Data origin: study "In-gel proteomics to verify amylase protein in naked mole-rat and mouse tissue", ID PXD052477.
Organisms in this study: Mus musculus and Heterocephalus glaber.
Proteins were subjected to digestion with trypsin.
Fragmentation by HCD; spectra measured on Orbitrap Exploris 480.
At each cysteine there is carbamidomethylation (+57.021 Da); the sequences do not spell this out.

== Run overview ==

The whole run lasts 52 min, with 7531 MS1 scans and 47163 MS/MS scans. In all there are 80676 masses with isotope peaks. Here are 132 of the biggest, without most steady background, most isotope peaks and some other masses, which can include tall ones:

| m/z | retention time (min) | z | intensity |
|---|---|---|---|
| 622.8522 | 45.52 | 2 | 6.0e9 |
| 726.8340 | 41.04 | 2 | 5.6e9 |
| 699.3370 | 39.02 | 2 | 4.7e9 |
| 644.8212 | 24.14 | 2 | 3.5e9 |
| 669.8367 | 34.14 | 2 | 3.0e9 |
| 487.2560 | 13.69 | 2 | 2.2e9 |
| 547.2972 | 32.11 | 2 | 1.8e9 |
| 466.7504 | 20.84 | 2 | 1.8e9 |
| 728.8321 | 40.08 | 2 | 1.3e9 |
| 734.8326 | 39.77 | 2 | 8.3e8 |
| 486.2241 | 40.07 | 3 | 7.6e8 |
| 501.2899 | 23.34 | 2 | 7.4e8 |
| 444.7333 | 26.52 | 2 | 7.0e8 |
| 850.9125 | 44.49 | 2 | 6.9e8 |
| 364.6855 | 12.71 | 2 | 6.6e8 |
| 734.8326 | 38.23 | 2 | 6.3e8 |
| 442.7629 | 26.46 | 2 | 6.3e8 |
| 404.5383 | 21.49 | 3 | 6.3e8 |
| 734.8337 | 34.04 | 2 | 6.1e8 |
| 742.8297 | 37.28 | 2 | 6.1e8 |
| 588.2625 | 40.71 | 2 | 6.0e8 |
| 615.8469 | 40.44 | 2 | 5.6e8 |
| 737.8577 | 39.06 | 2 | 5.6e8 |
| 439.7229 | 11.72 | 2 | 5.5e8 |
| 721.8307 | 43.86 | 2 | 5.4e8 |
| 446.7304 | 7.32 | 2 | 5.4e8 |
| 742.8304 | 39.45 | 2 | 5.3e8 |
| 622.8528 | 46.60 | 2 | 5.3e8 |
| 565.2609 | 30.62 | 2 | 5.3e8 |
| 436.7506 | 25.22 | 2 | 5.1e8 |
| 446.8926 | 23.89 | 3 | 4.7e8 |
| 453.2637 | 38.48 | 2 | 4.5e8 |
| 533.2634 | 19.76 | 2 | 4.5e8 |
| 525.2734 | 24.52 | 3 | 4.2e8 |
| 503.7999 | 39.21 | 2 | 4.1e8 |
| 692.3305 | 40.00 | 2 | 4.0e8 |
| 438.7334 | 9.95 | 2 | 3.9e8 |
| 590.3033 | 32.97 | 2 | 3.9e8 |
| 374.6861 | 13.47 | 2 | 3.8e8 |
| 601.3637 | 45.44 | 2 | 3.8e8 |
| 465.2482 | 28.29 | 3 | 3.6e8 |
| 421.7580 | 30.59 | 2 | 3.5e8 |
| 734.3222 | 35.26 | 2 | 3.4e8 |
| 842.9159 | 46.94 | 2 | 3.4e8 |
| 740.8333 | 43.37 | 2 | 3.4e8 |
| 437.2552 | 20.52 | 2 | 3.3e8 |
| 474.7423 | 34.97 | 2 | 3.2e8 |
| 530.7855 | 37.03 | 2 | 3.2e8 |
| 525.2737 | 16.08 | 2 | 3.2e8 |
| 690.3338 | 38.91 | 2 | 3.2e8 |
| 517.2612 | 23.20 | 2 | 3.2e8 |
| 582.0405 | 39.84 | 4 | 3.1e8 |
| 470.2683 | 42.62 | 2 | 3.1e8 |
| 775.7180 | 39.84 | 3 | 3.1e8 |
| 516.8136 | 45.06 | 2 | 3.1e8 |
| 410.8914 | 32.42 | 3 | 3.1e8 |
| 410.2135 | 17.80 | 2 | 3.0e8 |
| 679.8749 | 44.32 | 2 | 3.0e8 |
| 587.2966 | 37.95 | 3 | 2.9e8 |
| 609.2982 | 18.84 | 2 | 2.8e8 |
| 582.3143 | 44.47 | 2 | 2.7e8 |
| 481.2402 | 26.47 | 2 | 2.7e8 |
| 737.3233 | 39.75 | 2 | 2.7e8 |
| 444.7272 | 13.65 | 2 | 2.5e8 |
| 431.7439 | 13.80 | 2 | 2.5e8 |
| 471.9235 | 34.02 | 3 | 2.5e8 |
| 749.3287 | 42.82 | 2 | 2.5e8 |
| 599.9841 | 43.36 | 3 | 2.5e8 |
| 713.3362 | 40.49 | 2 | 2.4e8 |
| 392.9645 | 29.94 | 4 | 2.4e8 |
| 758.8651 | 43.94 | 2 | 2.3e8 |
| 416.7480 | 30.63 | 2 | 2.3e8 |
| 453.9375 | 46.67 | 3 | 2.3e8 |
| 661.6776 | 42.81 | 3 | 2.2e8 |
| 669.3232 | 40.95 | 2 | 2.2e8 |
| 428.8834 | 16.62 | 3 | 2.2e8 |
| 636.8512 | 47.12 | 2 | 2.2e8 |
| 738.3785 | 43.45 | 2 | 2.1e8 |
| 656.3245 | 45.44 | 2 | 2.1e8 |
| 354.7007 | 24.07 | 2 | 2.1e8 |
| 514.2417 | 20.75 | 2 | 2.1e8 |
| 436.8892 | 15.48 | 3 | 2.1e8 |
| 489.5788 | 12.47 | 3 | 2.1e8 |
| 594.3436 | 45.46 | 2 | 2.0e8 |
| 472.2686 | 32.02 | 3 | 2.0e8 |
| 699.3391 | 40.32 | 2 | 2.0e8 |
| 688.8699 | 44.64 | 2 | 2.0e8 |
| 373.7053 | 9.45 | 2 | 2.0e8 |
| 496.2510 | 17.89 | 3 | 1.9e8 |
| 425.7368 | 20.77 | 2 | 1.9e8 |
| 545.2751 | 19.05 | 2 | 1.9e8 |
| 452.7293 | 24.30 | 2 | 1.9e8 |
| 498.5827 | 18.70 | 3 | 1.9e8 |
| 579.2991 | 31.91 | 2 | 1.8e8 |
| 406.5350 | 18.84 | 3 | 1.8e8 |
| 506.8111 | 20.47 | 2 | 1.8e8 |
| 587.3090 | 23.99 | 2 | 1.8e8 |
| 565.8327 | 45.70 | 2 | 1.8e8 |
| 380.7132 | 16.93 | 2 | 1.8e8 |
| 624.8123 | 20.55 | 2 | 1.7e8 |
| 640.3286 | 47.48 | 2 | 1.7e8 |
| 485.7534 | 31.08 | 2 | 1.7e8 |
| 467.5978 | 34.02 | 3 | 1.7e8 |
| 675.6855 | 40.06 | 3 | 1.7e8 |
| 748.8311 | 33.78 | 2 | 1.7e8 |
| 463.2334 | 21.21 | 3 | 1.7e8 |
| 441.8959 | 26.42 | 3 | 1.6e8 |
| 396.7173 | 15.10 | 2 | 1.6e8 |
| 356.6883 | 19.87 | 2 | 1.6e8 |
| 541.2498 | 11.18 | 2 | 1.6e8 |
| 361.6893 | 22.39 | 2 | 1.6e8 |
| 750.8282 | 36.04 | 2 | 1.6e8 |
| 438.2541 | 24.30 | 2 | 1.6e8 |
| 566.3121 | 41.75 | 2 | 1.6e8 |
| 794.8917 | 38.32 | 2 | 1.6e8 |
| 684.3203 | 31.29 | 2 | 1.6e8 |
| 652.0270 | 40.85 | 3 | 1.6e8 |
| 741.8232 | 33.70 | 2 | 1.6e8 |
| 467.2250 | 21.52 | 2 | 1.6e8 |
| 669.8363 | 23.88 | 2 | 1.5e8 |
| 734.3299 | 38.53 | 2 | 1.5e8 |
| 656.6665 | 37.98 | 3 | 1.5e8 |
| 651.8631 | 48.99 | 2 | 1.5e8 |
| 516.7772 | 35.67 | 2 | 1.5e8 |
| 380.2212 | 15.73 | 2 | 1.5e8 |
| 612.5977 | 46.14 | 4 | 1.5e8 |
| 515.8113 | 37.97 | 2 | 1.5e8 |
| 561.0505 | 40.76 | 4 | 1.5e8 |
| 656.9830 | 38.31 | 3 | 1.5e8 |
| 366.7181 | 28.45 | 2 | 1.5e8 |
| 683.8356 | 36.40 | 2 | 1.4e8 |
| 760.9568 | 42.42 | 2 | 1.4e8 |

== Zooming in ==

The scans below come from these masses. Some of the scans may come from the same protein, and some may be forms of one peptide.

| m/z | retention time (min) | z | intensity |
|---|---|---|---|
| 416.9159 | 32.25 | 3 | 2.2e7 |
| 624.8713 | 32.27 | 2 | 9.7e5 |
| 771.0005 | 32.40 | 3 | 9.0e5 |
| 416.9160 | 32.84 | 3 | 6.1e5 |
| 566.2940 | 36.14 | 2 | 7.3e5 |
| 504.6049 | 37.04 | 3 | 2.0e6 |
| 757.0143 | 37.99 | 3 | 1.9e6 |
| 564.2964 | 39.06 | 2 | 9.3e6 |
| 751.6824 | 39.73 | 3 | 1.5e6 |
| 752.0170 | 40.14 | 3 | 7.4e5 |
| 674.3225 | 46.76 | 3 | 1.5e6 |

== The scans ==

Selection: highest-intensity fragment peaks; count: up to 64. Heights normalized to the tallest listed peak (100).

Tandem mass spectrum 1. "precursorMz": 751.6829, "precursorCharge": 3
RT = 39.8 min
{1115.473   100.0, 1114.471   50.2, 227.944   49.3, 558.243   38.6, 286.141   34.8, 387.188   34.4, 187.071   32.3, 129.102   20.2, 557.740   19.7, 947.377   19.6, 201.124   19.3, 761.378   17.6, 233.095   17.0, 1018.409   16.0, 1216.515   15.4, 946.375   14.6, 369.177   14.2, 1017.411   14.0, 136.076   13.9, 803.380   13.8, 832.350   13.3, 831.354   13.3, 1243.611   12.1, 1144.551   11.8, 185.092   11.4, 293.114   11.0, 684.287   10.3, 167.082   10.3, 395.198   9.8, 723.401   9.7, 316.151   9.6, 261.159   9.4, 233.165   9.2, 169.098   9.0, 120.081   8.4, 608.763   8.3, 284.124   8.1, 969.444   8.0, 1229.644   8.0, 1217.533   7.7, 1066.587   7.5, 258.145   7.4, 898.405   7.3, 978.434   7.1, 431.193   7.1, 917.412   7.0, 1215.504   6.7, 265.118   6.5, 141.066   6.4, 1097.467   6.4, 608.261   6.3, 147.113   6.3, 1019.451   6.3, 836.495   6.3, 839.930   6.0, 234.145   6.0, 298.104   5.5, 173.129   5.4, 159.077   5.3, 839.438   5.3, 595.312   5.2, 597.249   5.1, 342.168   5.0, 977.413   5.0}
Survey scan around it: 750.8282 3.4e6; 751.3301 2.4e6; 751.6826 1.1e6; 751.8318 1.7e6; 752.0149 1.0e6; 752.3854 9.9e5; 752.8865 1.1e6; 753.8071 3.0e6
Candidate sequences:
- EMGEEGVYEYTEIKTVTM(ox)K, probability 0.90
Protein: aldehyde dehydrogenase (NAD(+)) (GW7_02633, G5BLW4, Heterocephalus glaber)
Interpreted peaks: {"y1": 147.113, "y3": 395.198, "y5": 595.312, "y6": 723.401, "y7": 836.495, "y9": 1066.587, "y10": 1229.644, "y12 2+": 761.378, "y14 2+": 839.438, "y1-H2O": 129.102, "a2": 233.095, "Y immonium": 136.076}

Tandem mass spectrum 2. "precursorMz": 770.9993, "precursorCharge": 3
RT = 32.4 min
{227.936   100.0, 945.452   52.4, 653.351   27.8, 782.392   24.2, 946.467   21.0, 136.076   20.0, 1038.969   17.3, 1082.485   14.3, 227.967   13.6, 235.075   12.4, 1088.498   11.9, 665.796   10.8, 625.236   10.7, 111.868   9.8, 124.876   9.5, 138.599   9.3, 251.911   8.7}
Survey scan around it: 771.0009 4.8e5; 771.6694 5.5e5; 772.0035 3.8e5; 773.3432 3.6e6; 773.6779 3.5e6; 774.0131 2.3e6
Candidate sequences:
- M(ox)SGNGREM(ox)GEEGVYEYTEIK, probability 0.90
Protein: aldehyde dehydrogenase (NAD(+)) (GW7_02633, G5BLW4, Heterocephalus glaber)
Interpreted peaks: {"y5": 653.351, "y6": 782.392, "y7": 945.452, "y18 2+": 1038.969, "y19 2+": 1082.485, "b2": 235.075, "b12-H2O 2+": 625.236, "Y immonium": 136.076}

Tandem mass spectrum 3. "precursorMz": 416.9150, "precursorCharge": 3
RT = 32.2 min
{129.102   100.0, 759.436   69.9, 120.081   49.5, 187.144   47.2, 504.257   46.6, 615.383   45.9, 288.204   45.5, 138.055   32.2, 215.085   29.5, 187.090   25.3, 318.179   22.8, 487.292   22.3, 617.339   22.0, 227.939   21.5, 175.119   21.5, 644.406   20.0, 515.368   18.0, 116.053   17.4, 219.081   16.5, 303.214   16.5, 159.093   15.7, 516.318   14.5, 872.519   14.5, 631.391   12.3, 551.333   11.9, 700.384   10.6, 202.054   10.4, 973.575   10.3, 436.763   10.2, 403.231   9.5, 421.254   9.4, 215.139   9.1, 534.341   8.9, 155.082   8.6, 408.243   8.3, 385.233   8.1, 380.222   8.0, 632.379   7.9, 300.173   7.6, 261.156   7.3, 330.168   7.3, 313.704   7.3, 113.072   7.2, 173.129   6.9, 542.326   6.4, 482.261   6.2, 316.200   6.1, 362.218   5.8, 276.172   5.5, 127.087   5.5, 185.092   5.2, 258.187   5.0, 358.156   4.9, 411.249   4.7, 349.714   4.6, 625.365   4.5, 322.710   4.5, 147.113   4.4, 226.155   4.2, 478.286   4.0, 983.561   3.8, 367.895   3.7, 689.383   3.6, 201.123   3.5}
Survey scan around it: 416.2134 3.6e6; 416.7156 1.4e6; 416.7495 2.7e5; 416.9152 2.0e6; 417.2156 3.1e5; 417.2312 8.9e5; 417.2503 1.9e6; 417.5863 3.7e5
Candidate sequences:
- FKTLDEVIKR, probability 0.99
Protein: aldehyde dehydrogenase (NAD(+)) (GW7_02633, G5BLW4, Heterocephalus glaber)
Interpreted peaks: {"y1": 175.119, "y2": 303.214, "y4": 515.368, "y4 2+": 258.187, "y5": 644.406, "y5 2+": 322.710, "y6": 759.436, "y6 2+": 380.222, "y7": 872.519, "y7 2+": 436.763, "y8": 973.575, "y8 2+": 487.292, "y9 2+": 551.333, "y9 3+": 367.895, "b2": 276.172, "y5-H2O 2+": 313.704, "y8-H2O 2+": 478.286, "y9-H2O 2+": 542.326, "int. TLD": 330.168, "F immonium": 120.081}

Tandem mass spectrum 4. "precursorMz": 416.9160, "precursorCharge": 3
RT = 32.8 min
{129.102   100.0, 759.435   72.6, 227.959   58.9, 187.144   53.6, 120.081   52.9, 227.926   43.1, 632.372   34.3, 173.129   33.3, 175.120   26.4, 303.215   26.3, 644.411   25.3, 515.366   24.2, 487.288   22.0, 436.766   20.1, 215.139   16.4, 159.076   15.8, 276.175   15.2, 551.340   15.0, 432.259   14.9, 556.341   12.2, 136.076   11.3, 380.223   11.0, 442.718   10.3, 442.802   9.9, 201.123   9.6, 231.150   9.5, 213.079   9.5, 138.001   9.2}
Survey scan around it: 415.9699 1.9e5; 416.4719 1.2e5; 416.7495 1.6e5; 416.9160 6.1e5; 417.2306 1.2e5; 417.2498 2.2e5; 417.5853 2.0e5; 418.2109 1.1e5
The same precursor as scan 3. The peaks in common include scan 3's y2, y4, y5, y6, y6 2+, y7 2+, y8 2+ and y9 2+.
Candidate sequences:
- FKTLDEVIKR, probability 0.99
Protein: aldehyde dehydrogenase (NAD(+)) (GW7_02633, G5BLW4, Heterocephalus glaber)
Interpreted peaks: {"y1": 175.120, "y2": 303.215, "y4": 515.366, "y5": 644.411, "y6": 759.435, "y6 2+": 380.223, "y7 2+": 436.766, "y8 2+": 487.288, "y9 2+": 551.340, "b2": 276.175, "int. TL-CO": 187.144, "int. TL": 215.139, "F immonium": 120.081}

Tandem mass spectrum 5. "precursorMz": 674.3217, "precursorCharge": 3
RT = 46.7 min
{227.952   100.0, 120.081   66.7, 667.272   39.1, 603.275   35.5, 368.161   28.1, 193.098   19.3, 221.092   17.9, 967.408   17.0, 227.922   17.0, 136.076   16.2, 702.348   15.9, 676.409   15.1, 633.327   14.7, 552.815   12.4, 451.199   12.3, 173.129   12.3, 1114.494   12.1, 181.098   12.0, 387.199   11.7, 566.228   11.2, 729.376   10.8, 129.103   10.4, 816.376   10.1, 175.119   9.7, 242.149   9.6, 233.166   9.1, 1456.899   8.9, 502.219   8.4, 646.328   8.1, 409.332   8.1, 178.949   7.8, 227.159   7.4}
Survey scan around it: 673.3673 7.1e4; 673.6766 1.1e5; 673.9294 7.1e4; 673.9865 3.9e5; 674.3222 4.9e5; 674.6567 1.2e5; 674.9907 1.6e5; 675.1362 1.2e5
Candidate sequences:
- GYFIQPTVFSNVTDEM(ox)R at M+1, probability 0.98
Protein: aldehyde dehydrogenase (NAD(+)) (GW7_02633, G5BLW4, Heterocephalus glaber)
Interpreted peaks: {"y1": 175.119, "y3": 451.199, "y4": 566.228, "y5": 667.272, "y8": 967.408, "y9": 1114.494, "b2": 221.092, "b3": 368.161, "y3-CH4SO": 387.199, "y5-CH4SO": 603.275, "a2": 193.098, "int. IQ": 242.149, "F immonium": 120.081, "Y immonium": 136.076}

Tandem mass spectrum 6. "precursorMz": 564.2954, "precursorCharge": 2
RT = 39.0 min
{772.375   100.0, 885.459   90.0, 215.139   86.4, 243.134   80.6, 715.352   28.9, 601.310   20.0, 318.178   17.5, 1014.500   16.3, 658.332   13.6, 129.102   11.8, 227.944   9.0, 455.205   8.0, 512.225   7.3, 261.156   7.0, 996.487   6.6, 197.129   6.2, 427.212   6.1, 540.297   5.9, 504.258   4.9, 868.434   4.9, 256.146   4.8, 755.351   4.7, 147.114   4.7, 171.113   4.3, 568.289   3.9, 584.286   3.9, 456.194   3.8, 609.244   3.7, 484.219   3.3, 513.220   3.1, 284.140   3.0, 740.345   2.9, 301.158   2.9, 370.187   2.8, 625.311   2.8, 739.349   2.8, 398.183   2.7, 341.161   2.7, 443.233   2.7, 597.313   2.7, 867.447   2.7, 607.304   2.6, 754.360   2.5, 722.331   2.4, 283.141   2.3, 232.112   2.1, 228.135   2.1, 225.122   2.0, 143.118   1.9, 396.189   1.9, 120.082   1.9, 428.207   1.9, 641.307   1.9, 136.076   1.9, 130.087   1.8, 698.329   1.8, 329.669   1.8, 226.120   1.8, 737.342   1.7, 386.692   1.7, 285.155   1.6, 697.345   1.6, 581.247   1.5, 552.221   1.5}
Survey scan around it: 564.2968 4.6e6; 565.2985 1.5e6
Candidate sequences:
- LELGGGPWGNK, probability 0.99
Protein: aldehyde dehydrogenase (NAD(+)) (GW7_02633, G5BLW4, Heterocephalus glaber)
Interpreted peaks: {"y1": 147.114, "y2": 261.156, "y3": 318.178, "y4": 504.258, "y5": 601.310, "y5 2+": 301.158, "y6": 658.332, "y6 2+": 329.669, "y7": 715.352, "y8": 772.375, "y8 2+": 386.692, "y9": 885.459, "y9 2+": 443.233, "y10": 1014.500, "b2": 243.134, "y1-H2O": 129.102, "y1-NH3": 130.087, "y5-NH3": 584.286, "y6-NH3": 641.307, "y7-NH3": 698.329, "y8-NH3": 755.351, "y9-NH3": 868.434, "y10-H2O": 996.487, "b2-H2O": 225.122, "a2": 215.139, "int. LG-CO": 143.118, "int. LG": 171.113, "int. LGG": 228.135, "int. PW-CO": 256.146, "int. PW": 284.140, "int. LGGG": 285.155, "int. GPW": 341.161, "int. GGPW": 398.183, "int. PWGN": 455.205}

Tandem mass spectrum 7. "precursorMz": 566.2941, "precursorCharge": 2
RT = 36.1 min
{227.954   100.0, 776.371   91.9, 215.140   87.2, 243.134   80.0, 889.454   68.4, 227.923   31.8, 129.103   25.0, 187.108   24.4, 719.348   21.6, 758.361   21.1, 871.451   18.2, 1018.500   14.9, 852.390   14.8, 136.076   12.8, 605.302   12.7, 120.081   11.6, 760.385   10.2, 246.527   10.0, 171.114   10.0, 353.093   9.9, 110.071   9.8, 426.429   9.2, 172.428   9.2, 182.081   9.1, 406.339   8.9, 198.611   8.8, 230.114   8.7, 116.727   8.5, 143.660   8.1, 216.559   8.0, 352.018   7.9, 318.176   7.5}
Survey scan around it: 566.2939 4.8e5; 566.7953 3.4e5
Relative to scan 6, this peptide measures about 4.00 Da heavier. Recurring here: that scan's b2 and y3. Shifted by that mass: that scan's y5 to 605.302, y7 to 719.348, y8 to 776.371, y9 to 889.454, y10 to 1018.500.
Candidate sequences:
- LELGGGPW(kyn)GNK, probability 0.85
- anything else, probability 0.15
Protein: aldehyde dehydrogenase (NAD(+)) (GW7_02633, G5BLW4, Heterocephalus glaber)
Interpreted peaks: {"y3": 318.176, "y5": 605.302, "y7": 719.348, "y8": 776.371, "y9": 889.454, "y10": 1018.500, "b2": 243.134, "y1-H2O": 129.103, "a2": 215.140, "int. LG": 171.114}

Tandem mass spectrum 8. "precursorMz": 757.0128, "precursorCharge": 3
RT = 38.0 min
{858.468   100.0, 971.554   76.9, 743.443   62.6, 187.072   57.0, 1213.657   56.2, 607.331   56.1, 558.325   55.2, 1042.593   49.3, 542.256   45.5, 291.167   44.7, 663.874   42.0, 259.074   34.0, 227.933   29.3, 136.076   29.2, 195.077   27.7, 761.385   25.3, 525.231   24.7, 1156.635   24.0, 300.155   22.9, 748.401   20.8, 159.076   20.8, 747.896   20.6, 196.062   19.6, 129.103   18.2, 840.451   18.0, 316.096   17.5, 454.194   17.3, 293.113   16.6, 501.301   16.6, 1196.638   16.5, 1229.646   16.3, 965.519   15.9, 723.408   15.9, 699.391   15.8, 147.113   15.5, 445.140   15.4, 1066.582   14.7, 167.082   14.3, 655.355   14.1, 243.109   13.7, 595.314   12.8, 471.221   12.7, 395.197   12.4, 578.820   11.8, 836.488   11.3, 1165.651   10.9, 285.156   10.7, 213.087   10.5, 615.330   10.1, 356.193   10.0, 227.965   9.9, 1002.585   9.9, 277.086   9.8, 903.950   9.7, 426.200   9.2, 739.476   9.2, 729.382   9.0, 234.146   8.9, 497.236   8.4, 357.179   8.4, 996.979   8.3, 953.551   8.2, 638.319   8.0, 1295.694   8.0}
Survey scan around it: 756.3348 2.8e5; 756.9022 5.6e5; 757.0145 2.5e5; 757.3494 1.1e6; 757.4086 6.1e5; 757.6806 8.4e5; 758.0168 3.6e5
Against scan 1, this peptide measures about 15.99 Da heavier. Shared peaks include that scan's y1, y3, y5, y6, y7, y9, y10 and y12 2+.
Candidate sequences:
- EM(ox)GEEGVYEYTEIKTVTM(ox)K, probability 0.99
Protein: aldehyde dehydrogenase (NAD(+)) (GW7_02633, G5BLW4, Heterocephalus glaber)
Interpreted peaks: {"y1": 147.113, "y3": 395.197, "y5": 595.314, "y6": 723.408, "y7": 836.488, "y9": 1066.582, "y10": 1229.646, "y10 2+": 615.330, "y12 2+": 761.385, "y15 2+": 903.950, "y17 2+": 996.979, "b2": 277.086, "y1-H2O": 129.103, "y9-CH4SO": 1002.585, "y10-CH4SO": 1165.651, "y12-CH4SO 2+": 729.382, "b2-CH4SO": 213.087, "b2-H2O": 259.074, "b3-H2O": 316.096, "b4-H2O": 445.140, "Y immonium": 136.076}

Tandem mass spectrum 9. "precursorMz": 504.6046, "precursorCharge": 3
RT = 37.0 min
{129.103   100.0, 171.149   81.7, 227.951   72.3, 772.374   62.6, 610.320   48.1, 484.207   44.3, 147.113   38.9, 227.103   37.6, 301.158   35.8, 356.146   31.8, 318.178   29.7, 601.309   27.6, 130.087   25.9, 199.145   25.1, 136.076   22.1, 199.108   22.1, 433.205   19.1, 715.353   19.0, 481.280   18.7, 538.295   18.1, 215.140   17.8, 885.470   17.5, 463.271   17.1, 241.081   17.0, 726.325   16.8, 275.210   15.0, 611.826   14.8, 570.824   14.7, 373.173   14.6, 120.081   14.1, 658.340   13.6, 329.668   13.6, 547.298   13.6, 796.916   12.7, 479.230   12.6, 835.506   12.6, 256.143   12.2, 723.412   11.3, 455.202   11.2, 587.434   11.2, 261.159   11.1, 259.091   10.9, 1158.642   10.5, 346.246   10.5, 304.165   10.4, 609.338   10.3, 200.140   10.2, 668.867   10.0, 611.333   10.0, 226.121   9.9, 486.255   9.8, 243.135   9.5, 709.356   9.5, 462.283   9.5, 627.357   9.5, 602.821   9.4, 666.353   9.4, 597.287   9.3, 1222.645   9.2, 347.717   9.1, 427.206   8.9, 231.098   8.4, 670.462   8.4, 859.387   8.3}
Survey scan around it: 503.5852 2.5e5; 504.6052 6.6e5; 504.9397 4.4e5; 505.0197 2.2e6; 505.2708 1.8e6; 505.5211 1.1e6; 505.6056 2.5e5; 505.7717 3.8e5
Relative to scan 6, the neutral mass is about 384.22 Da heavier. Shared peaks include scan 6's y3, y5, y5 2+, y6, y6 2+, y7, y8 and y9. Shifted by that mass: scan 6's b2 to 627.357 (b6 here).
Candidate sequences:
- QGAKLELGGGPWGNK, probability 0.99
Protein: aldehyde dehydrogenase (NAD(+)) (GW7_02633, G5BLW4, Heterocephalus glaber)
Interpreted peaks: {"y1": 147.113, "y2": 261.159, "y3": 318.178, "y5": 601.309, "y5 2+": 301.158, "y6": 658.340, "y6 2+": 329.668, "y7": 715.353, "y8": 772.374, "y9": 885.470, "b6": 627.357, "y1-H2O": 129.103, "y1-NH3": 130.087, "b5-NH3": 481.280, "b6-H2O": 609.338, "b6-NH3": 610.320, "b7-NH3": 723.412, "int. PWGN": 455.202}

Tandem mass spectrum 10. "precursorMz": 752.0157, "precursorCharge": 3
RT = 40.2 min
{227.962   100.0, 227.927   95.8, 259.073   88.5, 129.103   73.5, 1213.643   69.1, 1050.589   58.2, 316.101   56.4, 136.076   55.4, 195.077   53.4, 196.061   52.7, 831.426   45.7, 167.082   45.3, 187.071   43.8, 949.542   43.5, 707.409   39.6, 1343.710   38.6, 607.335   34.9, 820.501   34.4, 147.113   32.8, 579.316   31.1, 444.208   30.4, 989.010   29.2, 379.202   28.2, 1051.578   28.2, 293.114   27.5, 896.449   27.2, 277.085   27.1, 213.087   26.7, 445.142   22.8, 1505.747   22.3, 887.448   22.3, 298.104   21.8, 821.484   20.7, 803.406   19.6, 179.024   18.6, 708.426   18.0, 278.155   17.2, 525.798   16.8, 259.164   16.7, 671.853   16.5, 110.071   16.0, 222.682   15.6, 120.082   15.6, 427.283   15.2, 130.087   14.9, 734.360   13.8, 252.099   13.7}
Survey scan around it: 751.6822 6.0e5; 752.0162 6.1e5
Candidate sequences:
- EM(ox)GEEGVYEYTEIKTVTMK at M+1, probability 0.99
Protein: aldehyde dehydrogenase (NAD(+)) (GW7_02633, G5BLW4, Heterocephalus glaber)
Interpreted peaks: {"y1": 147.113, "y2": 278.155, "y3": 379.202, "y5": 579.316, "y6": 707.409, "y7": 820.501, "y8": 949.542, "y9": 1050.589, "y9 2+": 525.798, "y10": 1213.643, "y10 2+": 607.335, "y11 2+": 671.853, "y12": 1505.747, "y14 2+": 831.426, "b2": 277.085, "y1-H2O": 129.103, "y1-NH3": 130.087, "y15-NH3 2+": 887.448, "b2-CH4SO": 213.087, "b2-H2O": 259.073, "b3-H2O": 316.101, "b4-H2O": 445.142, "int. GE": 187.071, "int. YE": 293.114, "Y immonium": 136.076}

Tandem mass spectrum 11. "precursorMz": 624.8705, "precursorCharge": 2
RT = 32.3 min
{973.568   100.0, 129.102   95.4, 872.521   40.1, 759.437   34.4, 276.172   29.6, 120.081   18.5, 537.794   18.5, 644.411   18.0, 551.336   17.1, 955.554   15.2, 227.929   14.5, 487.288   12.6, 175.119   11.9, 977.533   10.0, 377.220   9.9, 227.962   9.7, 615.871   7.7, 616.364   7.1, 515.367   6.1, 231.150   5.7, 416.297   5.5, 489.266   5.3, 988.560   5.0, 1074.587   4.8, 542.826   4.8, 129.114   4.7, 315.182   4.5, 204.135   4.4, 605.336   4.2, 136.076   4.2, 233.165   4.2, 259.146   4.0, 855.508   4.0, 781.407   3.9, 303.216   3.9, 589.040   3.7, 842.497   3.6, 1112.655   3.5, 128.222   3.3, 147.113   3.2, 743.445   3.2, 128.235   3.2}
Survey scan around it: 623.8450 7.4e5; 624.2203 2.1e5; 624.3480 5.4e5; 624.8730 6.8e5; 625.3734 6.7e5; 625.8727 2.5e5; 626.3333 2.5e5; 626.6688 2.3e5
Same neutral mass as scan 4, in a different charge state. The peaks in common include scan 4's b2, y1, y2, y4, y5, y6, y8 2+ and y9 2+.
Candidate sequences:
- FKTLDEVIKR, probability 0.99
Protein: aldehyde dehydrogenase (NAD(+)) (GW7_02633, G5BLW4, Heterocephalus glaber)
Interpreted peaks: {"y1": 175.119, "y2": 303.216, "y3": 416.297, "y4": 515.367, "y5": 644.411, "y6": 759.437, "y7": 872.521, "y8": 973.568, "y8 2+": 487.288, "y9 2+": 551.336, "b2": 276.172, "b3": 377.220, "b5": 605.336, "y8-H2O": 955.554, "y9-NH3 2+": 542.826, "b2-NH3": 259.146, "parent-H2O 2+": 615.871, "F immonium": 120.081, "R immonium": 129.114}

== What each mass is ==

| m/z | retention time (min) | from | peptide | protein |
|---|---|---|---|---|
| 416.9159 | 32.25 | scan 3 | FKTLDEVIKR | aldehyde dehydrogenase (NAD(+)) (G5BLW4) |
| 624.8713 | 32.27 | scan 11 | FKTLDEVIKR | aldehyde dehydrogenase (NAD(+)) (G5BLW4) |
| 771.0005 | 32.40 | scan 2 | M(ox)SGNGREM(ox)GEEGVYEYTEIK | aldehyde dehydrogenase (NAD(+)) (G5BLW4) |
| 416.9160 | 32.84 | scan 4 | FKTLDEVIKR | aldehyde dehydrogenase (NAD(+)) (G5BLW4) |
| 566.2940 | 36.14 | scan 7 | LELGGGPW(kyn)GNK | aldehyde dehydrogenase (NAD(+)) (G5BLW4) |
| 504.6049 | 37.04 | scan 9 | QGAKLELGGGPWGNK | aldehyde dehydrogenase (NAD(+)) (G5BLW4) |
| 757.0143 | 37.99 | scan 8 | EM(ox)GEEGVYEYTEIKTVTM(ox)K | aldehyde dehydrogenase (NAD(+)) (G5BLW4) |
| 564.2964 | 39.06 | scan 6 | LELGGGPWGNK | aldehyde dehydrogenase (NAD(+)) (G5BLW4) |
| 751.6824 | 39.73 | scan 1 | EMGEEGVYEYTEIKTVTM(ox)K | aldehyde dehydrogenase (NAD(+)) (G5BLW4) |
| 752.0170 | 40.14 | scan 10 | EM(ox)GEEGVYEYTEIKTVTMK at M+1 | aldehyde dehydrogenase (NAD(+)) (G5BLW4) |
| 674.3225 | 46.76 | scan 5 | GYFIQPTVFSNVTDEM(ox)R at M+1 | aldehyde dehydrogenase (NAD(+)) (G5BLW4) |

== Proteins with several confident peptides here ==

- Scans 1, 2, 3, 4, 5, 6, 7, 8, 9, 10 and 11: 6 peptides of aldehyde dehydrogenase (NAD(+)) (GW7_02633, G5BLW4, Heterocephalus glaber). These scans cover residues 343-374, 390-399 and 451-475 of its 481 residues.